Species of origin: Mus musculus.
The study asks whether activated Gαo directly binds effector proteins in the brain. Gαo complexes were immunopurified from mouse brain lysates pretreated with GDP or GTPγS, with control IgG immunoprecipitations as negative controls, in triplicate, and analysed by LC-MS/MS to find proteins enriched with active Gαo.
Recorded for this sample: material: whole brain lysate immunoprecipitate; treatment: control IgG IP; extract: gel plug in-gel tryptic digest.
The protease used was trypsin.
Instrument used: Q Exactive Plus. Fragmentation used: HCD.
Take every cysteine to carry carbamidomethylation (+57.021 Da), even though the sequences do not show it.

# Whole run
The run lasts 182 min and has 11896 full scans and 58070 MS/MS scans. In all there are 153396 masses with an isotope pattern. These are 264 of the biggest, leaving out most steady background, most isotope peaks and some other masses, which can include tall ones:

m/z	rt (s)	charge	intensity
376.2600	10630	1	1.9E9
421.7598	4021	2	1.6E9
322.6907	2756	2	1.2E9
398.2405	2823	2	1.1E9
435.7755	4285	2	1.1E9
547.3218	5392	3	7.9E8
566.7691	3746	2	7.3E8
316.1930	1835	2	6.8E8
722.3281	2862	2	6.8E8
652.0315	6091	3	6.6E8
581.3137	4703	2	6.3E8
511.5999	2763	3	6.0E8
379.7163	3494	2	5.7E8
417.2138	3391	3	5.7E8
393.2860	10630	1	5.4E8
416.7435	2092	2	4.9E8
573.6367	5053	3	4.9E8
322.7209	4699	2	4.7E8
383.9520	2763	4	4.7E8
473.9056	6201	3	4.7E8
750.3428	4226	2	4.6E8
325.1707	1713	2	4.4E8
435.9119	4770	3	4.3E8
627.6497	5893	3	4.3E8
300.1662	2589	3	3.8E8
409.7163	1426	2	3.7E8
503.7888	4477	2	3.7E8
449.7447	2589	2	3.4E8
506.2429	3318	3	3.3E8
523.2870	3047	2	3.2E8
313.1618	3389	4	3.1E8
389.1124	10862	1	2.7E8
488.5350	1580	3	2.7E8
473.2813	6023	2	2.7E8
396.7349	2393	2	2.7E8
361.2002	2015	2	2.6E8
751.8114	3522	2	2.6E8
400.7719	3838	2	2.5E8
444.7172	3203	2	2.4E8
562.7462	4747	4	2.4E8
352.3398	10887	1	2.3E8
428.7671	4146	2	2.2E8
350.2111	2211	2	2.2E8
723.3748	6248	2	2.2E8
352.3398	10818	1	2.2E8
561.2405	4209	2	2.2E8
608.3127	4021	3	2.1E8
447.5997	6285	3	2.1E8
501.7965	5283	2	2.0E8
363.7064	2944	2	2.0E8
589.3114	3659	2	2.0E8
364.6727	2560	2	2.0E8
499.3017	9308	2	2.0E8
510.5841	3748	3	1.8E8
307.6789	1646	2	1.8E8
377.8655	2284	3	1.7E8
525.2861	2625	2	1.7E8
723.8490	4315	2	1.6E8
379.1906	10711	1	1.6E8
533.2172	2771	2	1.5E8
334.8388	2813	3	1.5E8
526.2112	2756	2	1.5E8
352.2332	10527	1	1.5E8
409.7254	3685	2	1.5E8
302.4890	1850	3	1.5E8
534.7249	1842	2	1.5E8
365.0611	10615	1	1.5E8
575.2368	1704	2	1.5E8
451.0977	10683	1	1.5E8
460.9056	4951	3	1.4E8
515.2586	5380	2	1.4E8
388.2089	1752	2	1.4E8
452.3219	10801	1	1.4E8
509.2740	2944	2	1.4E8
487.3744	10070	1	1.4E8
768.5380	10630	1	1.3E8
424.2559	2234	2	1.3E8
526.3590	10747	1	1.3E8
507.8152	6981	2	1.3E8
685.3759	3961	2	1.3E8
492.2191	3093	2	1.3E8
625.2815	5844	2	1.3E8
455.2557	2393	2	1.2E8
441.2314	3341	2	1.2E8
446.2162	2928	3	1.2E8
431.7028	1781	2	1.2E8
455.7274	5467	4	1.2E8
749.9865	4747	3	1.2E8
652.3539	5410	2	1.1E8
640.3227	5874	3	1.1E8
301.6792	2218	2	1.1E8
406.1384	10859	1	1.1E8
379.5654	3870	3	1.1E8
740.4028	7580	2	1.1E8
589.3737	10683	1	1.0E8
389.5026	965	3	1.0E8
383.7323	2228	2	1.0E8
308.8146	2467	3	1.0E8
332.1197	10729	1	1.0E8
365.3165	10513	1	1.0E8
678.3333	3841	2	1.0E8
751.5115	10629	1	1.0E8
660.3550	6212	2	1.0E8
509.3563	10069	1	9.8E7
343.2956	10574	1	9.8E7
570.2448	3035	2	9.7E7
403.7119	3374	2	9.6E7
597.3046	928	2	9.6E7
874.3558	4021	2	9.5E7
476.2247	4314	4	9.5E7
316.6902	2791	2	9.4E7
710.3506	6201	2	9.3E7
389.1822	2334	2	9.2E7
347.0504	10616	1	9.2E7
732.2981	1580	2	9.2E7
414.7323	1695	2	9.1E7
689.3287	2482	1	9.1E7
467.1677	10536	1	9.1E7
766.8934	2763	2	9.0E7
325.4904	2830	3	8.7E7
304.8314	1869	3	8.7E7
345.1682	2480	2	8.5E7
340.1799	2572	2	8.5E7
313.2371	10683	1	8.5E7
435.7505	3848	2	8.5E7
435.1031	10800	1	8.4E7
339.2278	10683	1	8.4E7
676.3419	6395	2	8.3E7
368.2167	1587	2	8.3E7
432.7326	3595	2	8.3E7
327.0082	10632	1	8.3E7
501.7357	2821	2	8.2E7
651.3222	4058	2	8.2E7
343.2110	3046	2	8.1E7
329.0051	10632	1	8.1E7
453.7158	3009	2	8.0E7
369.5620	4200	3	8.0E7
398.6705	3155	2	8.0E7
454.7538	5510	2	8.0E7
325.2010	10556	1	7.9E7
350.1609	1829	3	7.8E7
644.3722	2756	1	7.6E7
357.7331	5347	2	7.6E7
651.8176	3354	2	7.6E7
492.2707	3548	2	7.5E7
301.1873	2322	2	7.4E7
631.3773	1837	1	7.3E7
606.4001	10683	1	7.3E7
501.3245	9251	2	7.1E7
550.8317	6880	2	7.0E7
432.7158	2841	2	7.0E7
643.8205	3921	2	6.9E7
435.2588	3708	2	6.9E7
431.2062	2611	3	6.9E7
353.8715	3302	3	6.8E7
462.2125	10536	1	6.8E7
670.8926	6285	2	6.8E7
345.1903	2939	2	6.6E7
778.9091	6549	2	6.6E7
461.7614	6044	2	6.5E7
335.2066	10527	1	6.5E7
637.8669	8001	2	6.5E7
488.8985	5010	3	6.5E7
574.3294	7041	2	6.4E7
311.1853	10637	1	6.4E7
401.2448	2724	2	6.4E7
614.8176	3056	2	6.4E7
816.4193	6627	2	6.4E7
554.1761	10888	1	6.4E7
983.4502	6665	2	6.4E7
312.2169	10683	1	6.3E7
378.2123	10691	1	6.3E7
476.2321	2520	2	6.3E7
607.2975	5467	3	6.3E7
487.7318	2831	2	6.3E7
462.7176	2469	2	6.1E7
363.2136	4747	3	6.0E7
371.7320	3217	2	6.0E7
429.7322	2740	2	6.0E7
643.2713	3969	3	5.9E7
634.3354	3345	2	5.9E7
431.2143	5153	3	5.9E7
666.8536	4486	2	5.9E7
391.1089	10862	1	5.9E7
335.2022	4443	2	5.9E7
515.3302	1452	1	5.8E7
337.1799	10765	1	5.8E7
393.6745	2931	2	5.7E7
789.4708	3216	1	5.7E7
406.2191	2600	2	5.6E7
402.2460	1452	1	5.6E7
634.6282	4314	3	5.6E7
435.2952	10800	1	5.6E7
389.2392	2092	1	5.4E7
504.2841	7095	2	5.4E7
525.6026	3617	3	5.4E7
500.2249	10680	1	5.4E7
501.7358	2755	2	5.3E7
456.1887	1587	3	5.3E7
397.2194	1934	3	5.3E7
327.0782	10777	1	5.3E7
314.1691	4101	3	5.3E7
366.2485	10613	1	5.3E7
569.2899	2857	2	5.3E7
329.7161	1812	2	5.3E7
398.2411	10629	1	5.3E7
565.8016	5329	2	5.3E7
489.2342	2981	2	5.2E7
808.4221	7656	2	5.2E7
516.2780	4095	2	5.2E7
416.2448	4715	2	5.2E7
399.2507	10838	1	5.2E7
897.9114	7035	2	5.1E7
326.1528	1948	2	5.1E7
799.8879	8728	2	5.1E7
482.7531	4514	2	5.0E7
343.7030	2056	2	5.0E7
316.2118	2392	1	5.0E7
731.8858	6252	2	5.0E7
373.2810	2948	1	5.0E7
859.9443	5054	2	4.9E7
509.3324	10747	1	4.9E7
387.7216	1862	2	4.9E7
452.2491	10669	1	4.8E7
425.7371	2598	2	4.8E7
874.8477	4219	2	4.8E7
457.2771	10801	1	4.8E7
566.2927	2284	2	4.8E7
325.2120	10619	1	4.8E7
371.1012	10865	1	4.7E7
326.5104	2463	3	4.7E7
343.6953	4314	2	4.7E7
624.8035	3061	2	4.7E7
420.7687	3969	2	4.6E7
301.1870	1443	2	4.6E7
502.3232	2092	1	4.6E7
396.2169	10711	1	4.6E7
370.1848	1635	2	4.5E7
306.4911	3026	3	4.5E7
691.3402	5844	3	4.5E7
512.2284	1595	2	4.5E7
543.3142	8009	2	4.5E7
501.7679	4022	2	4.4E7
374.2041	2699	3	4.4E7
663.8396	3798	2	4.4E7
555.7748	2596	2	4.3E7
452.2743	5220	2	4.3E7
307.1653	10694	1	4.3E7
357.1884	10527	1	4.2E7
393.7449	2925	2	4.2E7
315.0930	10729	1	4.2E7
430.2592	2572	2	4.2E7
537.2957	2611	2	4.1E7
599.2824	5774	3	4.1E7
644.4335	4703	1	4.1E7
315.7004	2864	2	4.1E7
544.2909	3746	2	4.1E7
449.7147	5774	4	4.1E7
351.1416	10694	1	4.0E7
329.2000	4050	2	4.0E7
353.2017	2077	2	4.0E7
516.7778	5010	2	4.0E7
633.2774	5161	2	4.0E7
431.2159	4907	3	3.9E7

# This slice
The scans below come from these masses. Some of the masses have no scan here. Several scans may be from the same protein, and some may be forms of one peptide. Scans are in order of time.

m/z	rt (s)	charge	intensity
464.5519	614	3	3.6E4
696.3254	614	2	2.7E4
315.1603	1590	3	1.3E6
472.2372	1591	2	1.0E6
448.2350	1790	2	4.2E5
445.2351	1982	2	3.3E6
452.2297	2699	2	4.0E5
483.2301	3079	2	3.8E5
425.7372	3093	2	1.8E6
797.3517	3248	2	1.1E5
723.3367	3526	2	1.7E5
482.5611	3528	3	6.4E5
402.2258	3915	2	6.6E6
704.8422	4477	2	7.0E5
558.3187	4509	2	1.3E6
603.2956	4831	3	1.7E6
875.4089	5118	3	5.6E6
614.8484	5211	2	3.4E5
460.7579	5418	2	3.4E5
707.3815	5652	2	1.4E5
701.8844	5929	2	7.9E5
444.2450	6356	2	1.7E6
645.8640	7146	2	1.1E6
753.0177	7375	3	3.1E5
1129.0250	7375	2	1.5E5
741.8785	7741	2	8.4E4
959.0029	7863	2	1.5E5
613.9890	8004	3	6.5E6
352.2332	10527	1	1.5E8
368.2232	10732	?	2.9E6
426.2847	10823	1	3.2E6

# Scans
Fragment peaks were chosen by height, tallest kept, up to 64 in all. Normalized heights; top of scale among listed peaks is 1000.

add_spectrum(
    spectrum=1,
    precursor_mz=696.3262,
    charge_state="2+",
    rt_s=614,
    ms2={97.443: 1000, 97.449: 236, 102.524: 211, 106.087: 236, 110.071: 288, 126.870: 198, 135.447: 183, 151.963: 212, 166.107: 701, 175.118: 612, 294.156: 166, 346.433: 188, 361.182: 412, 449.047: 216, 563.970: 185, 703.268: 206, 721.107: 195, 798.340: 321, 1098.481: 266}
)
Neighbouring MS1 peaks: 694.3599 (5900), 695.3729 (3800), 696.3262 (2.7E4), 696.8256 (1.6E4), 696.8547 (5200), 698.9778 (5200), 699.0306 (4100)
Top hit: VGHGDKNHADADR
Confidence: probable
Protein: Phosphatidylinositol-3,5-bisphosphate 3-phosphatase MTMR2 (Mtmr2, Q9Z2D1)
Fragment matches:
Imm-H: 110.071
y1: 175.118
b3: 294.156
y3: 361.182
y7: 798.340
y10: 1098.481

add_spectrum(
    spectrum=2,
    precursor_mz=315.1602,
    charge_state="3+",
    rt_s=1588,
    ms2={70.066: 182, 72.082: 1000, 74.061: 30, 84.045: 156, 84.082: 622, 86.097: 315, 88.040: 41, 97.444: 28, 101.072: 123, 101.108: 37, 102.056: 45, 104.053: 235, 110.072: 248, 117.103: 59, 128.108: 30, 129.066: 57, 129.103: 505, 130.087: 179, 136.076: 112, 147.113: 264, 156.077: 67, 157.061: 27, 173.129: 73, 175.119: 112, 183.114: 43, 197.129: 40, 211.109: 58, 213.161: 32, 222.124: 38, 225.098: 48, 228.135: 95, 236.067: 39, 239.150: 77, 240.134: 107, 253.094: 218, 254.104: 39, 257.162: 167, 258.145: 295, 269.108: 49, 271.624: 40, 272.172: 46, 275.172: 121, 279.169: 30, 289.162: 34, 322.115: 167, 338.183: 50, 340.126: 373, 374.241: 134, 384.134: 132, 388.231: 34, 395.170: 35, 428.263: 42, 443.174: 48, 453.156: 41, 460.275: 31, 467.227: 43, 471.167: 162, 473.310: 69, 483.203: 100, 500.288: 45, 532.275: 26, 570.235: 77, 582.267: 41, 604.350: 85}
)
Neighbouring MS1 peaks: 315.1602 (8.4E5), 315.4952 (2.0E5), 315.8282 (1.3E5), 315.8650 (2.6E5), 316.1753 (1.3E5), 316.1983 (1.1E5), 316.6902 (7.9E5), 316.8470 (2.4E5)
Top hit: SDHMVVQK
Confidence: secure
Protein: AP-3 complex subunit beta-2 (Ap3b2, Q9JME5)
Fragment matches:
Imm-V: 72.082
y1^2: 74.061
Imm-Q-NH3: 84.045
Imm-K-NH3: 84.082
Imm-D: 88.040
Imm-Q: 101.072
Imm-K: 101.108
Imm-M: 104.053
Imm-H: 110.072
y1-H2O: 129.103
y1-NH3: 130.087
y1: 147.113
int. DH-CO: 225.098
int. VQ: 228.135
int. DH: 253.094
y2-H2O: 257.162
y2-NH3: 258.145
int. HM: 269.108
y2: 275.172
b3-H2O: 322.115
b3: 340.126
y3: 374.241
int. DHM: 384.134
a4: 443.174
b4-H2O: 453.156
b4: 471.167
y4: 473.310
int. DHMV: 483.203
b5: 570.235
y5: 604.350

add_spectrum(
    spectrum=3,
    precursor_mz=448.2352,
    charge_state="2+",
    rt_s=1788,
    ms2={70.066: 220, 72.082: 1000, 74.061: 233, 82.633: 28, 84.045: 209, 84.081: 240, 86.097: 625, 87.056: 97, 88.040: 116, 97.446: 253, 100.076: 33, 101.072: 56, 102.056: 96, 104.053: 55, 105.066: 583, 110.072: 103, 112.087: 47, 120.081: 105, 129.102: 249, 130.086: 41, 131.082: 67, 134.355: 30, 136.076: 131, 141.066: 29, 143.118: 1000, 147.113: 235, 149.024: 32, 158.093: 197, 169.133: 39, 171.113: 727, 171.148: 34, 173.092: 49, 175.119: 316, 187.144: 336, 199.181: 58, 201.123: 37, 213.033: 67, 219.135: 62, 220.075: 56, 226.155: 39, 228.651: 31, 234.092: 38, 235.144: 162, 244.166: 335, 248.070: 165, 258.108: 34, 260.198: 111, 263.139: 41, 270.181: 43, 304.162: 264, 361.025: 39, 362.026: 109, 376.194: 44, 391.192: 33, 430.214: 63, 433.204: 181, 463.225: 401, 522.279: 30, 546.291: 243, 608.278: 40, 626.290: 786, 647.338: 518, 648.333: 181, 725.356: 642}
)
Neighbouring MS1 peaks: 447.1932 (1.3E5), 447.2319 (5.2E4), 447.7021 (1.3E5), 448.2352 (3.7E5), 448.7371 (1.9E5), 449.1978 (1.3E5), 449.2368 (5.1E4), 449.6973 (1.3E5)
Top hit: AVVYSNSR
Confidence: secure
Protein: Trafficking protein particle complex subunit 10 (Trappc10, Q3TLI0)
Fragment matches:
Imm-V: 72.082
Imm-N: 87.056
Imm-R-NH3: 112.087
Imm-Y: 136.076
a2: 143.118
y1-NH3: 158.093
b2: 171.113
y1: 175.119
int. VY-CO: 235.144
int. VY: 263.139
b3: 270.181
y3: 376.194
y4: 463.225
y5-H2O: 608.278
y5: 626.290
y6: 725.356

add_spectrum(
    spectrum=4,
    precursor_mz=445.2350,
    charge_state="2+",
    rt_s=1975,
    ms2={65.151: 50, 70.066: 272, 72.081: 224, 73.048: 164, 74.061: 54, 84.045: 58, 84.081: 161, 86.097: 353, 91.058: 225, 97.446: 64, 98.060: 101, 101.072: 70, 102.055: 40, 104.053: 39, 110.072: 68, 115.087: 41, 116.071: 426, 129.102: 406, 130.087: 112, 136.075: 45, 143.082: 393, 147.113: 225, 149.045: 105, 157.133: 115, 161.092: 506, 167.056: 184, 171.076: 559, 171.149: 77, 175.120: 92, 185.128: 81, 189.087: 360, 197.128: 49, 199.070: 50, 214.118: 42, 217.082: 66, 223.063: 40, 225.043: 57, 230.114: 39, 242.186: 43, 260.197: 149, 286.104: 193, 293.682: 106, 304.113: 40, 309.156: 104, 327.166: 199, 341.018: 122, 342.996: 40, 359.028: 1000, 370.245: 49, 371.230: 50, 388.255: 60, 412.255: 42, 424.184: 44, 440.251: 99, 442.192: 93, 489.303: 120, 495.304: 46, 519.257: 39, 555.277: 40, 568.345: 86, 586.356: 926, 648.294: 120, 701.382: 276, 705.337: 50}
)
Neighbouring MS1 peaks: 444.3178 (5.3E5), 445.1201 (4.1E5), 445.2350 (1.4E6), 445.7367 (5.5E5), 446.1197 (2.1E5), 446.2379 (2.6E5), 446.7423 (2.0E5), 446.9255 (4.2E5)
Top hit: STDPTQIK
Confidence: secure
Protein: AP-3 complex subunit beta-2 (Ap3b2, Q9JME5)
Fragment matches:
Imm-P: 70.066
Imm-T: 74.061
Imm-Q-NH3: 84.045
Imm-K-NH3: 84.081
Imm-L/I: 86.097
Imm-Q: 101.072
y1-H2O: 129.102
y1-NH3: 130.087
y1: 147.113
a2: 161.092
b2-H2O: 171.076
b2: 189.087
int. TD-H2O: 199.070
int. TD: 217.082
int. TQ: 230.114
y2-H2O: 242.186
y2: 260.197
b3-H2O: 286.104
y5^2: 293.682
b3: 304.113
int. PTQ-H2O: 309.156
int. PTQ: 327.166
y3-H2O: 370.245
y3-NH3: 371.230
y3: 388.255
int. PTQI: 440.251
int. DPTQ: 442.192
y4: 489.303
y5-H2O: 568.345
y5: 586.356
y6: 701.382

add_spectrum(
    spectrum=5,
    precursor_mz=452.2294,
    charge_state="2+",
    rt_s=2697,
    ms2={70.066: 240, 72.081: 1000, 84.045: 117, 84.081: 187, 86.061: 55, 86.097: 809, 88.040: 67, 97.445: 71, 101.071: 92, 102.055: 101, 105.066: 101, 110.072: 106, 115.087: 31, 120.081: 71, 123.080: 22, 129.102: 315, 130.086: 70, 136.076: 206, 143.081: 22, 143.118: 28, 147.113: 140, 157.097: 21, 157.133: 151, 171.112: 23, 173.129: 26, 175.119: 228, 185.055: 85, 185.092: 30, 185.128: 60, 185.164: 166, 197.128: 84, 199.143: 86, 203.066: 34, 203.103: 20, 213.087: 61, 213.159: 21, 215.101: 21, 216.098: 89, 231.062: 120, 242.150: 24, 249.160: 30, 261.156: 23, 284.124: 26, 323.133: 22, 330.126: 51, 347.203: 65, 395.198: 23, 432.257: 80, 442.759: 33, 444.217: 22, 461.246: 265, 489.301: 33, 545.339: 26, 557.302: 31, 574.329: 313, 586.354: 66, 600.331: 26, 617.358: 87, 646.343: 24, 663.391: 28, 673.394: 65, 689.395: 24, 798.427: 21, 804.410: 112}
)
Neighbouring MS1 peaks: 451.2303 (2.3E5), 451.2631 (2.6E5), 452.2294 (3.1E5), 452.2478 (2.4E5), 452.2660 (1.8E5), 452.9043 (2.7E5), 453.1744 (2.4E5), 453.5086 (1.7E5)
Top hit: DDVLNTAR
Confidence: secure
Protein: Trimethyllysine dioxygenase, mitochondrial (Tmlhe, Q91ZE0)
Fragment matches:
Imm-V: 72.081
Imm-L/I: 86.097
a1: 88.040
y1: 175.119
int. VL-CO: 185.164
a2: 203.066
int. VL: 213.159
int. DV: 215.101
int. NT: 216.098
b2: 231.062
b3: 330.126
y3: 347.203
y4-NH3: 444.217
y4: 461.246
y5-NH3: 557.302
y5: 574.329
y6: 673.394

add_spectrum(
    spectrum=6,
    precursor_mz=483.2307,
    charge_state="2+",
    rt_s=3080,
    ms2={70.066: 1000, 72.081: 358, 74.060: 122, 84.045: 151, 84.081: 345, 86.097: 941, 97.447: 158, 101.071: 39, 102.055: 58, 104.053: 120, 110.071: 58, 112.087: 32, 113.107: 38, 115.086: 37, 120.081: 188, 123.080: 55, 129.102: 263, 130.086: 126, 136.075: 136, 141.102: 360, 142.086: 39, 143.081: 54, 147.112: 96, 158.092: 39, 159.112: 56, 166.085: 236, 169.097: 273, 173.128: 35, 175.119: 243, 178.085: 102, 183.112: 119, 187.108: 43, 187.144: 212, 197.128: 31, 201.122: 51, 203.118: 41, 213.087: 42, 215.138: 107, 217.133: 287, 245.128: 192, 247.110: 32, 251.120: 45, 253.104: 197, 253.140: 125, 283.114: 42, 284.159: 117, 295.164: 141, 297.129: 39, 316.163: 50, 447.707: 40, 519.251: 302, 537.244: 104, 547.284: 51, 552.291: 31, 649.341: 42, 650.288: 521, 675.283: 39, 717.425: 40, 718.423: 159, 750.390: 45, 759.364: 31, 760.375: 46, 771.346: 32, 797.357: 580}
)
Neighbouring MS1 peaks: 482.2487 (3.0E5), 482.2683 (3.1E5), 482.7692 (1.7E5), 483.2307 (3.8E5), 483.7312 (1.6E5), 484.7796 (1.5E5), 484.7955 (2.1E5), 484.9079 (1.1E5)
Top hit: APFMSQER
Confidence: probable
Protein: Teneurin-2 (Tenm2, Q9WTS5)
Fragment matches:
Imm-P: 70.066
Imm-E-H2O: 84.045
Imm-Q: 101.071
Imm-E: 102.055
Imm-M: 104.053
Imm-R-NH3: 112.087
Imm-F: 120.081
a2: 141.102
y1-NH3: 158.092
b2: 169.097
y1: 175.119
y4-H2O^2: 251.120
b3: 316.163
y7^2: 447.707
y4: 519.251
y5: 650.288
y6: 797.357

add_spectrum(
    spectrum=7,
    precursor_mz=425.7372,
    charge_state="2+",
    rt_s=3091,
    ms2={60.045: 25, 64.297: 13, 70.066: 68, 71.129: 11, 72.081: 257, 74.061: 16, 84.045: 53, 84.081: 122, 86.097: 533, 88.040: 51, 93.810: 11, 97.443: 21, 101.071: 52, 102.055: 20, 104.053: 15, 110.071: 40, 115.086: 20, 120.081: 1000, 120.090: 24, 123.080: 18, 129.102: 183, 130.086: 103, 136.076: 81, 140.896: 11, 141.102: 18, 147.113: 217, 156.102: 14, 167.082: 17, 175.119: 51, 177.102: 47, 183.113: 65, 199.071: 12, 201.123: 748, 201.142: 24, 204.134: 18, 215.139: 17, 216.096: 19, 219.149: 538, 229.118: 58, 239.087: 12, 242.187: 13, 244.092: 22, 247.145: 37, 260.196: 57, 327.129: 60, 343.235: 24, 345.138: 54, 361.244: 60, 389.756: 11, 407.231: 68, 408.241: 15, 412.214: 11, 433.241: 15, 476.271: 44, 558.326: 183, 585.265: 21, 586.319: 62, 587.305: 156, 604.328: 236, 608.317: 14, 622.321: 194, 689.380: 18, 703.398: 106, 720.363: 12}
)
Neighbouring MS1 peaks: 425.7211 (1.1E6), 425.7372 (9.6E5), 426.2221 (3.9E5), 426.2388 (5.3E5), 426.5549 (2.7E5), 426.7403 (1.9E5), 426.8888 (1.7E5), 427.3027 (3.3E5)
Top hit: FVQDTLK
Confidence: secure
Protein: Trafficking protein particle complex subunit 3 (Trappc3, O55013)
Fragment matches:
Imm-V: 72.081
Imm-T: 74.061
Imm-Q-NH3: 84.045
Imm-K-NH3: 84.081
Imm-L/I: 86.097
Imm-D: 88.040
Imm-Q: 101.071
Imm-F: 120.081
y1-H2O: 129.102
y1-NH3: 130.086
y1: 147.113
int. TL: 215.139
int. QD-CO: 216.096
a2: 219.149
y2-H2O: 242.187
int. QD: 244.092
b2: 247.145
y2: 260.196
int. QDT-H2O: 327.129
y3-H2O: 343.235
int. QDT: 345.138
y3: 361.244
y4: 476.271
y5-H2O: 586.319
y5-NH3: 587.305
y5: 604.328
y6: 703.398

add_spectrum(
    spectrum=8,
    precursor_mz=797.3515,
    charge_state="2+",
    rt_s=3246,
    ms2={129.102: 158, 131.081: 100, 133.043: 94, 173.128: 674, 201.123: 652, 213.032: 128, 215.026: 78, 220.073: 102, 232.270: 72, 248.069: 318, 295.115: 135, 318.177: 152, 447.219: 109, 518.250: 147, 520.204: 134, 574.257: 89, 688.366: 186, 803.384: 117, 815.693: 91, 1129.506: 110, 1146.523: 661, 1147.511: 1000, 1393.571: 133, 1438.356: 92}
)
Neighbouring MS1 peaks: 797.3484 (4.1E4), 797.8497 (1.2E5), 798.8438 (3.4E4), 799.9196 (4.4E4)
Top hit: SISCPSCNGLAEGNK
Confidence: probable
Protein: Teneurin-2 (Tenm2, Q9WTS5)
Fragment matches:
y1-H2O: 129.102
Imm-C(cam): 133.043
a2: 173.128
b2: 201.123
int. SC-CO: 220.073
int. SC: 248.069
y3: 318.177
y4: 447.219
y5: 518.250
y7: 688.366
y11-NH3: 1129.506
y11: 1146.523
y13: 1393.571

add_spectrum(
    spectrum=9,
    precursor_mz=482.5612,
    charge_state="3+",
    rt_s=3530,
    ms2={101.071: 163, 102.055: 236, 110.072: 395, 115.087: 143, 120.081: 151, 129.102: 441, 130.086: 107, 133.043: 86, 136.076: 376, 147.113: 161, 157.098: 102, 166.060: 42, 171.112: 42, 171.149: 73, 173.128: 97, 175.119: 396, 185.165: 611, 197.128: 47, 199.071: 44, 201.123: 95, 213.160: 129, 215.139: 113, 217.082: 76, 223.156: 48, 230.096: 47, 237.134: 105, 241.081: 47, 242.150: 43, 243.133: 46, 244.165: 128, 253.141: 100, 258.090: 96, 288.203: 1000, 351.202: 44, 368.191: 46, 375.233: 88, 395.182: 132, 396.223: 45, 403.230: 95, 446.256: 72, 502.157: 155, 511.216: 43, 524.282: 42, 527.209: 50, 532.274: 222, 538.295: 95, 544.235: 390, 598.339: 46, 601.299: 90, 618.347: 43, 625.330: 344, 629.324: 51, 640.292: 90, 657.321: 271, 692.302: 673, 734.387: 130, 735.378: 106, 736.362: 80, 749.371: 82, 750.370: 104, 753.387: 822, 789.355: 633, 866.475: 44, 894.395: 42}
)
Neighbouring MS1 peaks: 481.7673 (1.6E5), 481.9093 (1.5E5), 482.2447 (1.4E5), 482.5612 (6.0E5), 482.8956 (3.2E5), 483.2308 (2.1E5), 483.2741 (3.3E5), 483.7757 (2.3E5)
Top hit: DEKGNLPCEDLR
Confidence: secure
Protein: Connector enhancer of kinase suppressor of ras 2 (Cnksr2, Q80YA9)
Fragment matches:
Imm-E: 102.055
Imm-C(cam): 133.043
y1: 175.119
a2: 217.082
y2: 288.203
y6^2: 395.182
y3: 403.230
int. PCED: 502.157
b5-NH3: 527.209
y4: 532.274
b5: 544.235
y10^2: 601.299
a6: 629.324
b6-NH3: 640.292
b6: 657.321
y5: 692.302
b7-H2O: 736.362
y6: 789.355

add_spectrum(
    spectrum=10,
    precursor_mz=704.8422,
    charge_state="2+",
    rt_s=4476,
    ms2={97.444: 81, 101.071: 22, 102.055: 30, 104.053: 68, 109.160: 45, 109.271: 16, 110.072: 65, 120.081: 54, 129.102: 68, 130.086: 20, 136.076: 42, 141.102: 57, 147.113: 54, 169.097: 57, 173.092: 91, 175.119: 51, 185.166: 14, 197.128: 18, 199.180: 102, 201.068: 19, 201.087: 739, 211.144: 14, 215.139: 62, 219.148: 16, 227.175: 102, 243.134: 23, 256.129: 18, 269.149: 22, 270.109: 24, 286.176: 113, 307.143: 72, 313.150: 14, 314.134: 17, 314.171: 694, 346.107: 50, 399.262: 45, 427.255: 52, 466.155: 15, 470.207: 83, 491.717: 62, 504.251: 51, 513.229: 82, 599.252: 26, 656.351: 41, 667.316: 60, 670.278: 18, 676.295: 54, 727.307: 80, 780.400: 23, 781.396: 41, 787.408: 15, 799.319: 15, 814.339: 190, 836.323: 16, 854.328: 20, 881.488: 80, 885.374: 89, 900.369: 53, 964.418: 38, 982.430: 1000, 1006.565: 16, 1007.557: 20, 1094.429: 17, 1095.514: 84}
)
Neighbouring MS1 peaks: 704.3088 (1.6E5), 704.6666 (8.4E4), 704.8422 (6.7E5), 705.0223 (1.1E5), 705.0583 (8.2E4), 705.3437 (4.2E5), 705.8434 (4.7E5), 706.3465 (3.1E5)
Top hit: AEILPASGAEYCK
Confidence: secure
Protein: Trafficking protein particle complex subunit 10 (Trappc10, Q3TLI0)
Fragment matches:
Imm-E: 102.055
y1-H2O: 129.102
y1-NH3: 130.086
Imm-Y: 136.076
int. PA-CO: 141.102
y1: 147.113
int. PA: 169.097
a2: 173.092
int. IL-CO: 199.180
b2: 201.087
int. LP: 211.144
int. EI-CO: 215.139
int. IL: 227.175
int. EI: 243.134
int. PAS: 256.129
a3: 286.176
y2: 307.143
int. PASG: 313.150
b3: 314.171
a4: 399.262
b4: 427.255
y3: 470.207
y9^2: 491.717
int. PASGAE: 513.229
y4: 599.252
y6: 727.307
y7: 814.339
y8: 885.374
y9-H2O: 964.418
y9: 982.430
y10: 1095.514

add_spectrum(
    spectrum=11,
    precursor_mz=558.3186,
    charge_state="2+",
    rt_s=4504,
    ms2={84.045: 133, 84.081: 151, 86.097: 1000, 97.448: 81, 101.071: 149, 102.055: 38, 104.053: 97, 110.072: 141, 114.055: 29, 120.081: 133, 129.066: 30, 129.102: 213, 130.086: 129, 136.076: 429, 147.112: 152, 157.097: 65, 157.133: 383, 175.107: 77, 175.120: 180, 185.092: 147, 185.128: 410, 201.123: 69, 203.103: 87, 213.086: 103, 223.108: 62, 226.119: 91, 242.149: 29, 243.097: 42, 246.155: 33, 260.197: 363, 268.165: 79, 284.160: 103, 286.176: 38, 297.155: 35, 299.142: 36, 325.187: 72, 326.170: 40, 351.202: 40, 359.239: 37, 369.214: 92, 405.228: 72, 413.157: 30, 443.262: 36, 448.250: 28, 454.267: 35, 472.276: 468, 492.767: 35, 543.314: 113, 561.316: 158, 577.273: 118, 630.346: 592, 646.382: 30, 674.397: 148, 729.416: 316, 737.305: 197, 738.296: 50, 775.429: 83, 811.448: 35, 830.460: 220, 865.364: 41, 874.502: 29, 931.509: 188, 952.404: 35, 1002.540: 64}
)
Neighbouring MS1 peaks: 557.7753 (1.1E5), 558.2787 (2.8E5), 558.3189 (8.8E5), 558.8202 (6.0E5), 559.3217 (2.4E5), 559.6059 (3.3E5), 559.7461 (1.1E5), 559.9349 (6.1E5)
Top hit: LATTVSAPDLK
Confidence: secure
Protein: Microtubule-associated protein 4 (Map4, P27546)
Fragment matches:
Imm-K-NH3: 84.081
Imm-L/I: 86.097
y1-H2O: 129.102
y1-NH3: 130.086
y1: 147.112
a2: 157.133
int. TT-CO: 175.107
int. PD-CO: 185.092
b2: 185.128
int. TV: 201.123
int. TT: 203.103
int. PD: 213.086
y2: 260.197
b3-H2O: 268.165
b3: 286.176
int. PDL: 326.170
b4-H2O: 369.214
y4-H2O: 454.267
y4: 472.276
y10-H2O^2: 492.767
y5: 543.314
y6: 630.346
y7: 729.416
y8: 830.460
y9: 931.509
y10: 1002.540

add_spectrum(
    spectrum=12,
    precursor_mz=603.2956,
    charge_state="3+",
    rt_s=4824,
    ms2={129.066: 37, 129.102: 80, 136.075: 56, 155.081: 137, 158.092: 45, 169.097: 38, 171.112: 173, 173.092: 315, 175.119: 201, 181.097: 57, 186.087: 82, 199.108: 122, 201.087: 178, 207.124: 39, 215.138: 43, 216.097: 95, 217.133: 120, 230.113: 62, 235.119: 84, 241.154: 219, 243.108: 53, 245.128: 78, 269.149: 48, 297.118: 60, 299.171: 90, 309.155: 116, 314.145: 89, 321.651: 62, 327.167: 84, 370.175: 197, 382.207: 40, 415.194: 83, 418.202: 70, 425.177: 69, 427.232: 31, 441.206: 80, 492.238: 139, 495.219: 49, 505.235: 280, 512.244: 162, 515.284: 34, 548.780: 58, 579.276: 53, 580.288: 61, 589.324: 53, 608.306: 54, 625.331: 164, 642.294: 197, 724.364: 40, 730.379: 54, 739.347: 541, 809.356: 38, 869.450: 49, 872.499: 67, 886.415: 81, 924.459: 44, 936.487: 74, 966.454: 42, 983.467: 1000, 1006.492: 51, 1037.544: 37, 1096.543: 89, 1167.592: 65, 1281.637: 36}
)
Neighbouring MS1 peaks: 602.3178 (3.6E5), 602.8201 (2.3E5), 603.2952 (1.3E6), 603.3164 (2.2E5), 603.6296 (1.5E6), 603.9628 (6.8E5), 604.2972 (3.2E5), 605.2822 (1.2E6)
Top hit: AEPTQNALPFPHSAGDR
Confidence: secure
Protein: Homer protein homolog 1 (Homer1, Q9Z2Y3)
Fragment matches:
int. AG: 129.066
y1-NH3: 158.092
int. PT-CO: 171.112
a2: 173.092
y1: 175.119
int. PT-H2O: 181.097
int. NA: 186.087
int. PT: 199.108
b2: 201.087
int. PH-CO: 207.124
int. SAG: 216.097
int. PF-CO: 217.133
int. TQ: 230.113
int. PH: 235.119
int. QN: 243.108
int. PF: 245.128
int. NAL: 299.171
int. PTQ-H2O: 309.155
int. QNA: 314.145
y6^2: 321.651
int. PTQ: 327.167
y7^2: 370.175
int. TQNA: 415.194
y4: 418.202
int. QNAL: 427.232
int. PTQN: 441.206
y9^2: 492.238
y5: 505.235
int. PTQNA: 512.244
y10^2: 548.780
int. PTQNAL: 625.331
y6: 642.294
y7: 739.347
y8: 886.415
y9: 983.467
y10: 1096.543
y11: 1167.592
y12: 1281.637

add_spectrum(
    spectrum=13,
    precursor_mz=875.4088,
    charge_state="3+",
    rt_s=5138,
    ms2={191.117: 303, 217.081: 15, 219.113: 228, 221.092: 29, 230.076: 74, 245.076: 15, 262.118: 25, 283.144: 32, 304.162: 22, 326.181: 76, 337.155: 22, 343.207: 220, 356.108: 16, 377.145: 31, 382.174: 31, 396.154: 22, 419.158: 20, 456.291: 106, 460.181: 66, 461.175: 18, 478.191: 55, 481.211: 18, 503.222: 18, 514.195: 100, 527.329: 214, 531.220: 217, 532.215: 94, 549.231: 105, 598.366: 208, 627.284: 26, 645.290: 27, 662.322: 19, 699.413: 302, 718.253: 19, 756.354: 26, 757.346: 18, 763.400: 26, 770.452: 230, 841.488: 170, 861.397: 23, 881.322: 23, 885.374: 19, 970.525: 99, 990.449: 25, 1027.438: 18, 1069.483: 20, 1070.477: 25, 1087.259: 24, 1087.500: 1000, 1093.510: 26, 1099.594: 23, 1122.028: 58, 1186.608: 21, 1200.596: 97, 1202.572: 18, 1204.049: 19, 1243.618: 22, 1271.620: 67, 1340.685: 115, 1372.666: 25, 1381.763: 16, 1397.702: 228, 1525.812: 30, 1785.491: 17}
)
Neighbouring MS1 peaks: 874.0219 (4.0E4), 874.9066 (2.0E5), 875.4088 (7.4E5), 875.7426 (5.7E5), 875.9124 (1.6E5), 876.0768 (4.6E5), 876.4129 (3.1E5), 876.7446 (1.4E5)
Top hit: AFYGSEEDEAKGPGSEEAATAALPAR
Confidence: secure
Protein: AP-3 complex subunit beta-2 (Ap3b2, Q9JME5)
Fragment matches:
a2: 191.117
int. SE: 217.081
b2: 219.113
int. YG: 221.092
int. ED: 245.076
y3-NH3: 326.181
y3: 343.207
b3: 382.174
y4: 456.291
y5: 527.329
y6: 598.366
y14-NH3^2: 662.322
y7: 699.413
y16^2: 763.400
y8: 770.452
y9: 841.488
b8-H2O: 881.322
y10: 970.525
y22^2: 1093.510
y23^2: 1122.028
y12: 1186.608
y13: 1243.618
y14: 1340.685
y15: 1397.702
y16: 1525.812

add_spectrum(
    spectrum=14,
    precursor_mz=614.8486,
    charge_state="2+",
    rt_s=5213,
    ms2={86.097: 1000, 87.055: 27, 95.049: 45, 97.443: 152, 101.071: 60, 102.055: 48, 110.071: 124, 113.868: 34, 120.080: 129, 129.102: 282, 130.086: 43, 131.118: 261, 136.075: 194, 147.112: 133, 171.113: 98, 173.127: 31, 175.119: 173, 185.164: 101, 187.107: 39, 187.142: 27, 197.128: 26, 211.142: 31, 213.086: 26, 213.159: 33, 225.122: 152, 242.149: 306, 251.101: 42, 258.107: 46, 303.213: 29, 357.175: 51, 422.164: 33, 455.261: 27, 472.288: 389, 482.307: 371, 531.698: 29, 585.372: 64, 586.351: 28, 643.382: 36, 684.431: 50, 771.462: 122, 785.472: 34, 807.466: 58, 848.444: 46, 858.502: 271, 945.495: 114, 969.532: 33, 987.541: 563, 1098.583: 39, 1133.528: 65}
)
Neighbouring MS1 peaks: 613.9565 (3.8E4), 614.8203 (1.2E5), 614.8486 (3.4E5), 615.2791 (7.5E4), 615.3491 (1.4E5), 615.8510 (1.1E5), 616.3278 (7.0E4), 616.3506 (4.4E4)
Top hit: LQESSVIPLSR
Confidence: secure
Protein: 8-oxo-dGDP phosphatase NUDT18 (Nudt18, Q3U2V3)
Fragment matches:
Imm-L/I: 86.097
Imm-Q: 101.071
Imm-E: 102.055
y1: 175.119
int. VI-CO: 185.164
int. SV: 187.107
int. IP: 211.142
int. VI: 213.159
b2-NH3: 225.122
b2: 242.149
int. QE: 258.107
y4-NH3: 455.261
y4: 472.288
y5: 585.372
y6: 684.431
y7: 771.462
y8: 858.502
y9-H2O: 969.532
y9: 987.541
y10-NH3: 1098.583

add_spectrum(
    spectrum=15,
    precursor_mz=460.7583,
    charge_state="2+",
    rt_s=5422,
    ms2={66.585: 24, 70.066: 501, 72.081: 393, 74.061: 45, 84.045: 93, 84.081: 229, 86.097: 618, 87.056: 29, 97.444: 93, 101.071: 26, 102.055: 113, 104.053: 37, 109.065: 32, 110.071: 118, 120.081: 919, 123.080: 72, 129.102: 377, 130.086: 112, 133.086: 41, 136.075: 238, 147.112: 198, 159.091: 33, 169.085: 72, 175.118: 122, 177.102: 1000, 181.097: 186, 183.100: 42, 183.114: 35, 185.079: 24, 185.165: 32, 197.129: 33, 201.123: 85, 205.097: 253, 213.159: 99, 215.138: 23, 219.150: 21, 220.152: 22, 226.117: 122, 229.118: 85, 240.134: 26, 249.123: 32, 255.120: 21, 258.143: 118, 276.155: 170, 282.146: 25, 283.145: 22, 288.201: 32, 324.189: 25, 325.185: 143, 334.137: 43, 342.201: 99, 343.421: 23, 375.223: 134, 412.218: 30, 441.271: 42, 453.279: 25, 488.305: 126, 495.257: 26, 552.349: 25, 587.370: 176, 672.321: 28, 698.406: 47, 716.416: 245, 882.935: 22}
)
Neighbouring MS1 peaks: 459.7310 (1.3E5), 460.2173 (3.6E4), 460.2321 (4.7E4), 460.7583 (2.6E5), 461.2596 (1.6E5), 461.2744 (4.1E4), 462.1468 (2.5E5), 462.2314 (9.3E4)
Top hit: GFEVLVEK
Confidence: secure
Protein: Phosphatidylinositol-3,5-bisphosphate 3-phosphatase MTMR2 (Mtmr2, Q9Z2D1)
Fragment matches:
Imm-V: 72.081
Imm-E-H2O: 84.045
Imm-K-NH3: 84.081
Imm-L/I: 86.097
Imm-E: 102.055
Imm-F: 120.081
y1-H2O: 129.102
y1-NH3: 130.086
y1: 147.112
a2: 177.102
int. VL-CO: 185.165
int. EV-CO: 201.123
b2: 205.097
int. VL: 213.159
int. EV: 229.118
y2-H2O: 258.143
y2: 276.155
int. EVL-H2O: 324.189
b3: 334.137
int. EVL: 342.201
y3: 375.223
int. EVLV: 441.271
y4: 488.305
y5: 587.370
y6-H2O: 698.406
y6: 716.416

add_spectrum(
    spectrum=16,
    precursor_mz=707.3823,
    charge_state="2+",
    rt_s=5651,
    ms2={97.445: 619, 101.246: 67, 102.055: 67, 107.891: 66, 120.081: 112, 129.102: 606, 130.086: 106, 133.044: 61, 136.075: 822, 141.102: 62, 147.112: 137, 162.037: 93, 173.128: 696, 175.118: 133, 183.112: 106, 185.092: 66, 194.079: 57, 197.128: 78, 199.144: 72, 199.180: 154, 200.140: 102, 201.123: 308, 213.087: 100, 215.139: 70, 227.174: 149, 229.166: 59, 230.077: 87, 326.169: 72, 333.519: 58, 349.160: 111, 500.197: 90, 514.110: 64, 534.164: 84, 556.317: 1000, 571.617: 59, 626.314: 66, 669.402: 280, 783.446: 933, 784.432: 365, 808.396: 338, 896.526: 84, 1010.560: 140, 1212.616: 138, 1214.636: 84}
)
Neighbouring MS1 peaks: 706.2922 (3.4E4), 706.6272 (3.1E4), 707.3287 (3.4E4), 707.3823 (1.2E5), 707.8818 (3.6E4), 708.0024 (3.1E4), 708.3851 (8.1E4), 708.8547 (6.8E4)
Top hit: unassigned

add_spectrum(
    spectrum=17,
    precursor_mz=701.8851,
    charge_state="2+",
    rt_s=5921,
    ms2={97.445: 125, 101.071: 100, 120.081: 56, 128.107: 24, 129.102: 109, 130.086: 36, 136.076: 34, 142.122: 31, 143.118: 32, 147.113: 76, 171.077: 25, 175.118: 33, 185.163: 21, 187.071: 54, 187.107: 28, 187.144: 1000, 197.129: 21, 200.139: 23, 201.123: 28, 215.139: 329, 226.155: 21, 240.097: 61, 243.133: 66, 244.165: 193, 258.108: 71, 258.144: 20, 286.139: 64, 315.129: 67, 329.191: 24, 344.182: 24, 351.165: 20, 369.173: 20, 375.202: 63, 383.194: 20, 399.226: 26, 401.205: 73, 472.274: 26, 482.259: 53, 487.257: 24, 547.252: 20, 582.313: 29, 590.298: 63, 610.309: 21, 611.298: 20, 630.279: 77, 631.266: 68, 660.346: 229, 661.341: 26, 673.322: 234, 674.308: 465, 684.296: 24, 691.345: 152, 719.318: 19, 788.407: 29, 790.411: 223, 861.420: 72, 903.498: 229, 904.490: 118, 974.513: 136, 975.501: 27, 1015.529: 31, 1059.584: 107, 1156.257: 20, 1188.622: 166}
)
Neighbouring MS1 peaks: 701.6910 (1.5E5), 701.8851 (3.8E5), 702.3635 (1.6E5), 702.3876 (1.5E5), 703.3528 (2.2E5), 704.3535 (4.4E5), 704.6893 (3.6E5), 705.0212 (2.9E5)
Top hit: TIEGVIVTSQMPK
Confidence: secure
Protein: AP-3 complex subunit mu-2 (Ap3m2, Q8R2R9)
Fragment matches:
Imm-Q: 101.071
y1-H2O: 129.102
y1-NH3: 130.086
y1: 147.113
int. EG: 187.071
a2: 187.144
b2-H2O: 197.129
int. VT: 201.123
b2: 215.139
y2-H2O: 226.155
int. IE: 243.133
y2: 244.165
int. EGV: 286.139
b3: 344.182
y3: 375.202
b4-H2O: 383.194
int. IEGV: 399.226
b4: 401.205
b5-H2O: 482.259
y5: 590.298
y6-H2O: 673.322
y6-NH3: 674.308
y6: 691.345
y7: 790.411
y8: 903.498
y10: 1059.584
y11: 1188.622

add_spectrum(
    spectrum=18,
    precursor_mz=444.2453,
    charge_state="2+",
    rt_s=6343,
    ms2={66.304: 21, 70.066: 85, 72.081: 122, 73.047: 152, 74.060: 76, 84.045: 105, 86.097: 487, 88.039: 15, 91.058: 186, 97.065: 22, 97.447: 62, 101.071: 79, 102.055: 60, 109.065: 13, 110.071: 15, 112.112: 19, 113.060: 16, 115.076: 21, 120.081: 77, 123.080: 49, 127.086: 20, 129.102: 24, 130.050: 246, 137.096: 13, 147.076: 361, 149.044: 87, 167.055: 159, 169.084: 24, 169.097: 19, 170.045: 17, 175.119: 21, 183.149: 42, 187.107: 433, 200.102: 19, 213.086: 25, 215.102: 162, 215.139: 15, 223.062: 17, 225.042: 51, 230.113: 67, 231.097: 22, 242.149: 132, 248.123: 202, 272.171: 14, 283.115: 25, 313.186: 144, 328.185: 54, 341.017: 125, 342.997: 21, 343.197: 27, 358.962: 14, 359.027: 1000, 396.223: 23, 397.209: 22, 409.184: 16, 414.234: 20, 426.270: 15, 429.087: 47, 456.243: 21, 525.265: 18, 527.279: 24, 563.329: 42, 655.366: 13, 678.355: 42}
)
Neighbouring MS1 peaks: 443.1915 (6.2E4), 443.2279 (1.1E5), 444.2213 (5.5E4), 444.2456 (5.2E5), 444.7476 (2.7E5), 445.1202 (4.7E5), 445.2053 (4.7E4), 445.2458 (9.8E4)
Top hit: DVIQALTQ
Confidence: secure
Protein: AP-3 complex subunit beta-2 (Ap3b2, Q9JME5)
Fragment matches:
Imm-V: 72.081
Imm-T: 74.060
Imm-Q-NH3: 84.045
Imm-L/I: 86.097
a1: 88.039
Imm-Q: 101.071
y1-NH3: 130.050
y1: 147.076
a2: 187.107
int. QA: 200.102
b2: 215.102
int. LT: 215.139
y2-H2O: 230.113
y2-NH3: 231.097
int. IQ: 242.149
y2: 248.123
int. IQA: 313.186
b3: 328.185
y3-H2O: 343.197
y4-H2O: 414.234
int. IQAL: 426.270
b4: 456.243
b5: 527.279

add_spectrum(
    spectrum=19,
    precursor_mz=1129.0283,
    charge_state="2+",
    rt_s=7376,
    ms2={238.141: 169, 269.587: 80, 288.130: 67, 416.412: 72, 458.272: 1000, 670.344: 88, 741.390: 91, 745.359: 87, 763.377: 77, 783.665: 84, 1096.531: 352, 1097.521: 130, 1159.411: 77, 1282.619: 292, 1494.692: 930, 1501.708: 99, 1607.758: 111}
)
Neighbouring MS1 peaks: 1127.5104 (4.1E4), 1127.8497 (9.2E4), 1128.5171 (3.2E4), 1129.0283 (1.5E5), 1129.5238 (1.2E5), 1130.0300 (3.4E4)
Top hit: ATGYQELPDWPEEAPDPSVR
Confidence: probable
Protein: AP-3 complex subunit beta-2 (Ap3b2, Q9JME5)
Fragment matches:
y4: 458.272
y6: 670.344
y7: 741.390
b7-H2O: 745.359
y10: 1096.531
y11: 1282.619
y13: 1494.692
y14: 1607.758

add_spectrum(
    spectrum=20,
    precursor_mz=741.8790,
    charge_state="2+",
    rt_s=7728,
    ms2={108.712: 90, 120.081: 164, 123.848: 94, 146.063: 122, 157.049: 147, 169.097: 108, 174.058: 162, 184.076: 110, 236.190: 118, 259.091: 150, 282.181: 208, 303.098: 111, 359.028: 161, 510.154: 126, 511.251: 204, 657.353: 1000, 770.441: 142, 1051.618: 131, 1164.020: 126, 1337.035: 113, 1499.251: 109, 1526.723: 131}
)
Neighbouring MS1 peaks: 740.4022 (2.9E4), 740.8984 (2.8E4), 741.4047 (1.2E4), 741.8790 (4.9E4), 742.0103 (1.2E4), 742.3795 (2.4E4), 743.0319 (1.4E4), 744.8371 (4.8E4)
Top hit: [Acetyl]-MEEPALLPGENIK
Confidence: probable
Protein: Phosphatidylinositol-3,5-bisphosphate 3-phosphatase MTMR2 (Mtmr2, Q9Z2D1)
Fragment matches:
a1: 146.063
int. PA: 169.097
b1: 174.058
int. EE: 259.091
int. PAL: 282.181
b2: 303.098
int. PGENI: 511.251
y6: 657.353
y7: 770.441
y10: 1051.618

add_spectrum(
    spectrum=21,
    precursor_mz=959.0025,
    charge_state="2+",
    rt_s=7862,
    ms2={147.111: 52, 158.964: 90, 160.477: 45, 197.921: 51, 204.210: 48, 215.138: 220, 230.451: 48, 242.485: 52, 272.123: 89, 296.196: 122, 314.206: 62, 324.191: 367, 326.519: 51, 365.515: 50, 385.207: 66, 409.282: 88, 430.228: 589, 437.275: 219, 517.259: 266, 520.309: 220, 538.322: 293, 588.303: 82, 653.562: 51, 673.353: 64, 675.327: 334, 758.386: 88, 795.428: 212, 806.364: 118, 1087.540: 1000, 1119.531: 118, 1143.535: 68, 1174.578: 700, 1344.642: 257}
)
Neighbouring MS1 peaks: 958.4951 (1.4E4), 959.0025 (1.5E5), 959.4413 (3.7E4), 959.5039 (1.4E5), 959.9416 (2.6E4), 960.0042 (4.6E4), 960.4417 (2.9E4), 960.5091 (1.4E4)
Top hit: GQIVLTQSPALMSASPGEK at M+3
Confidence: uncertain
Also possible: GQ[Deamidated]IVLTQSPALMSASPGEK at M+2 [outside chance]; GQIVLTQSPAIMSASPGEK at M+3 [outside chance]; GQIVLTQ[Deamidated]SPALMSASPGEK at M+2 [outside chance]
Protein: Immunoglobulin kappa variable 4-68 (Igkv4-68, A0A0B4J1I7)
Fragment matches, taking the likeliest candidate:
y1: 147.111
int. LT: 215.138
int. VLT-H2O: 296.196
int. VLT: 314.206
y4: 430.228
y5: 517.259
y6: 588.303
y7: 675.327
y8: 806.364
y11: 1087.540
y12: 1174.578

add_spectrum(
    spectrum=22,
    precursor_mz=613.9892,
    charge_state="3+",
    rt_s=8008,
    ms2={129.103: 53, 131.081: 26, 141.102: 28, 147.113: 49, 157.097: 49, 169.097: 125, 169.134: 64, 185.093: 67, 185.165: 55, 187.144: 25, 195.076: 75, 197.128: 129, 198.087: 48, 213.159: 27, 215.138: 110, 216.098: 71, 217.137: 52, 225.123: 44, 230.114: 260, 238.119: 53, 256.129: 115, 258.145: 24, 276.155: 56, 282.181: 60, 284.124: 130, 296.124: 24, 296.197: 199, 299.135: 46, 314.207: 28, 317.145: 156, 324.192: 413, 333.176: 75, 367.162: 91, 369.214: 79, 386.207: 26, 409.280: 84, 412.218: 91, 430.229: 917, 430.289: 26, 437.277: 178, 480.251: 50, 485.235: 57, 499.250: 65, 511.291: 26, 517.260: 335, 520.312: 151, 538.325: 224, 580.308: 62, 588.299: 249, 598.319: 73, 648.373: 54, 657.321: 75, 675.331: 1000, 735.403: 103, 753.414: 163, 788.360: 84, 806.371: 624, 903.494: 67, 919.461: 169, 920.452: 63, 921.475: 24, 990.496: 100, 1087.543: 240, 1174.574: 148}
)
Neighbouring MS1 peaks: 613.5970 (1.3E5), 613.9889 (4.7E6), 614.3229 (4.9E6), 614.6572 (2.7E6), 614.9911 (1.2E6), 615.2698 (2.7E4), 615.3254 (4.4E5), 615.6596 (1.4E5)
Top hit: [Gln->pyro-Glu]-QIVLTQSPAIMSASPGEK
Confidence: uncertain
Also possible: [Gln->pyro-Glu]-QIVLTQSPALMSASPGEK [uncertain]
The sequence fits with Ile and with Leu.
Protein: Immunoglobulin kappa variable 4-68 (Igkv4-68, A0A0B4J1I7)
Fragment matches, taking the likeliest candidate:
y1-H2O: 129.103
int. PA-CO: 141.102
y1: 147.113
int. SP-CO: 157.097
int. PA: 169.097
int. SP: 185.093
int. IV-CO: 185.165
int. LT-CO: 187.144
a2: 197.128
int. QS-H2O: 198.087
int. IV: 213.159
int. LT: 215.138
int. QS: 216.098
b2: 225.123
int. TQ: 230.114
int. SPA-H2O: 238.119
int. SPA: 256.129
y2-H2O: 258.145
y2: 276.155
int. PAI: 282.181
int. PGE: 284.124
a3: 296.197
int. TQS-H2O: 299.135
int. VLT: 314.207
int. TQS: 317.145
b3: 324.192
y3: 333.176
int. SPAI: 369.214
a4: 409.280
y4-H2O: 412.218
y4: 430.229
b4: 437.277
y5-H2O: 499.250
y5: 517.260
b5-H2O: 520.312
b5: 538.325
y6: 588.299
b6-H2O: 648.373
y7-H2O: 657.321
y7: 675.331
b7-H2O: 735.403
b7: 753.414
y8-H2O: 788.360
y8: 806.371
b9-H2O: 903.494
y9: 919.461
y10: 990.496
y11: 1087.543
y12: 1174.574

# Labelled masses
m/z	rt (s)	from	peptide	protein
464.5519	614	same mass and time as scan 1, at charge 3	VGHGDKNHADADR	Mtmr2
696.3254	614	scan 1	VGHGDKNHADADR	Mtmr2
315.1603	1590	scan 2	SDHMVVQK	Ap3b2
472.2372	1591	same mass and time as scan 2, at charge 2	SDHMVVQK	Ap3b2
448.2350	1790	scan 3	AVVYSNSR	Trappc10
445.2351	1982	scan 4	STDPTQIK	Ap3b2
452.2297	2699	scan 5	DDVLNTAR	Tmlhe
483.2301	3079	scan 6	APFMSQER	Tenm2
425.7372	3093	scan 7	FVQDTLK	Trappc3
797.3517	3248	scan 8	SISCPSCNGLAEGNK	Tenm2
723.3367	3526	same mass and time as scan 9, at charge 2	DEKGNLPCEDLR	Cnksr2
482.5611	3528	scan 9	DEKGNLPCEDLR	Cnksr2
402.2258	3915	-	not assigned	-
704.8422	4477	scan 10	AEILPASGAEYCK	Trappc10
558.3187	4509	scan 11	LATTVSAPDLK	Map4
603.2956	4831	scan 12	AEPTQNALPFPHSAGDR	Homer1
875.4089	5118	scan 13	AFYGSEEDEAKGPGSEEAATAALPAR	Ap3b2
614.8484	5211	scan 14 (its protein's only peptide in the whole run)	LQESSVIPLSR	Nudt18 (rests on one peptide)
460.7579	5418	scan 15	GFEVLVEK	Mtmr2
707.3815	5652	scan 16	not assigned	-
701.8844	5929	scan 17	TIEGVIVTSQMPK	Ap3m2
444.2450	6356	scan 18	DVIQALTQ	Ap3b2
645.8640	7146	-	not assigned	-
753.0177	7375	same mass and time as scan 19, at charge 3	ATGYQELPDWPEEAPDPSVR	Ap3b2
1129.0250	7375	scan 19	ATGYQELPDWPEEAPDPSVR	Ap3b2
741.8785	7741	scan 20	[Acetyl]-MEEPALLPGENIK	Mtmr2
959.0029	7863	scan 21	GQIVLTQSPALMSASPGEK at M+3 (I or L uncertain)	Igkv4-68
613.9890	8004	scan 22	[Gln->pyro-Glu]-QIVLTQSPAIMSASPGEK (I or L uncertain)	Igkv4-68
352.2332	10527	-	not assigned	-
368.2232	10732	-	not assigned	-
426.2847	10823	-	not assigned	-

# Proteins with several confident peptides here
- Scans 1, 15 and 20: 3 peptides of Phosphatidylinositol-3,5-bisphosphate 3-phosphatase MTMR2 (Mtmr2, Q9Z2D1). These scans cover residues 73-85, 444-451 and 464-476 of its 643 residues.
- Scans 2, 4, 13, 18 and 19: 5 peptides of AP-3 complex subunit beta-2 (Ap3b2, Q9JME5). These scans cover residues 268-293, 384-391, 635-654, 1007-1014 and 1075-1082 of its 1082 residues.
- Scans 3 and 10: 2 peptides of Trafficking protein particle complex subunit 10 (Trappc10, Q3TLI0). These scans cover residues 838-845 and 1062-1074 of its 1258 residues.
- Scans 6 and 8: 2 peptides of Teneurin-2 (Tenm2, Q9WTS5). These scans cover residues 975-982 and 1212-1226 of its 2764 residues.
- Scans 21 and 22: 2 peptides of Immunoglobulin kappa variable 4-68 (Igkv4-68, A0A0B4J1I7). These scans cover residues 22-40 of its 117 residues.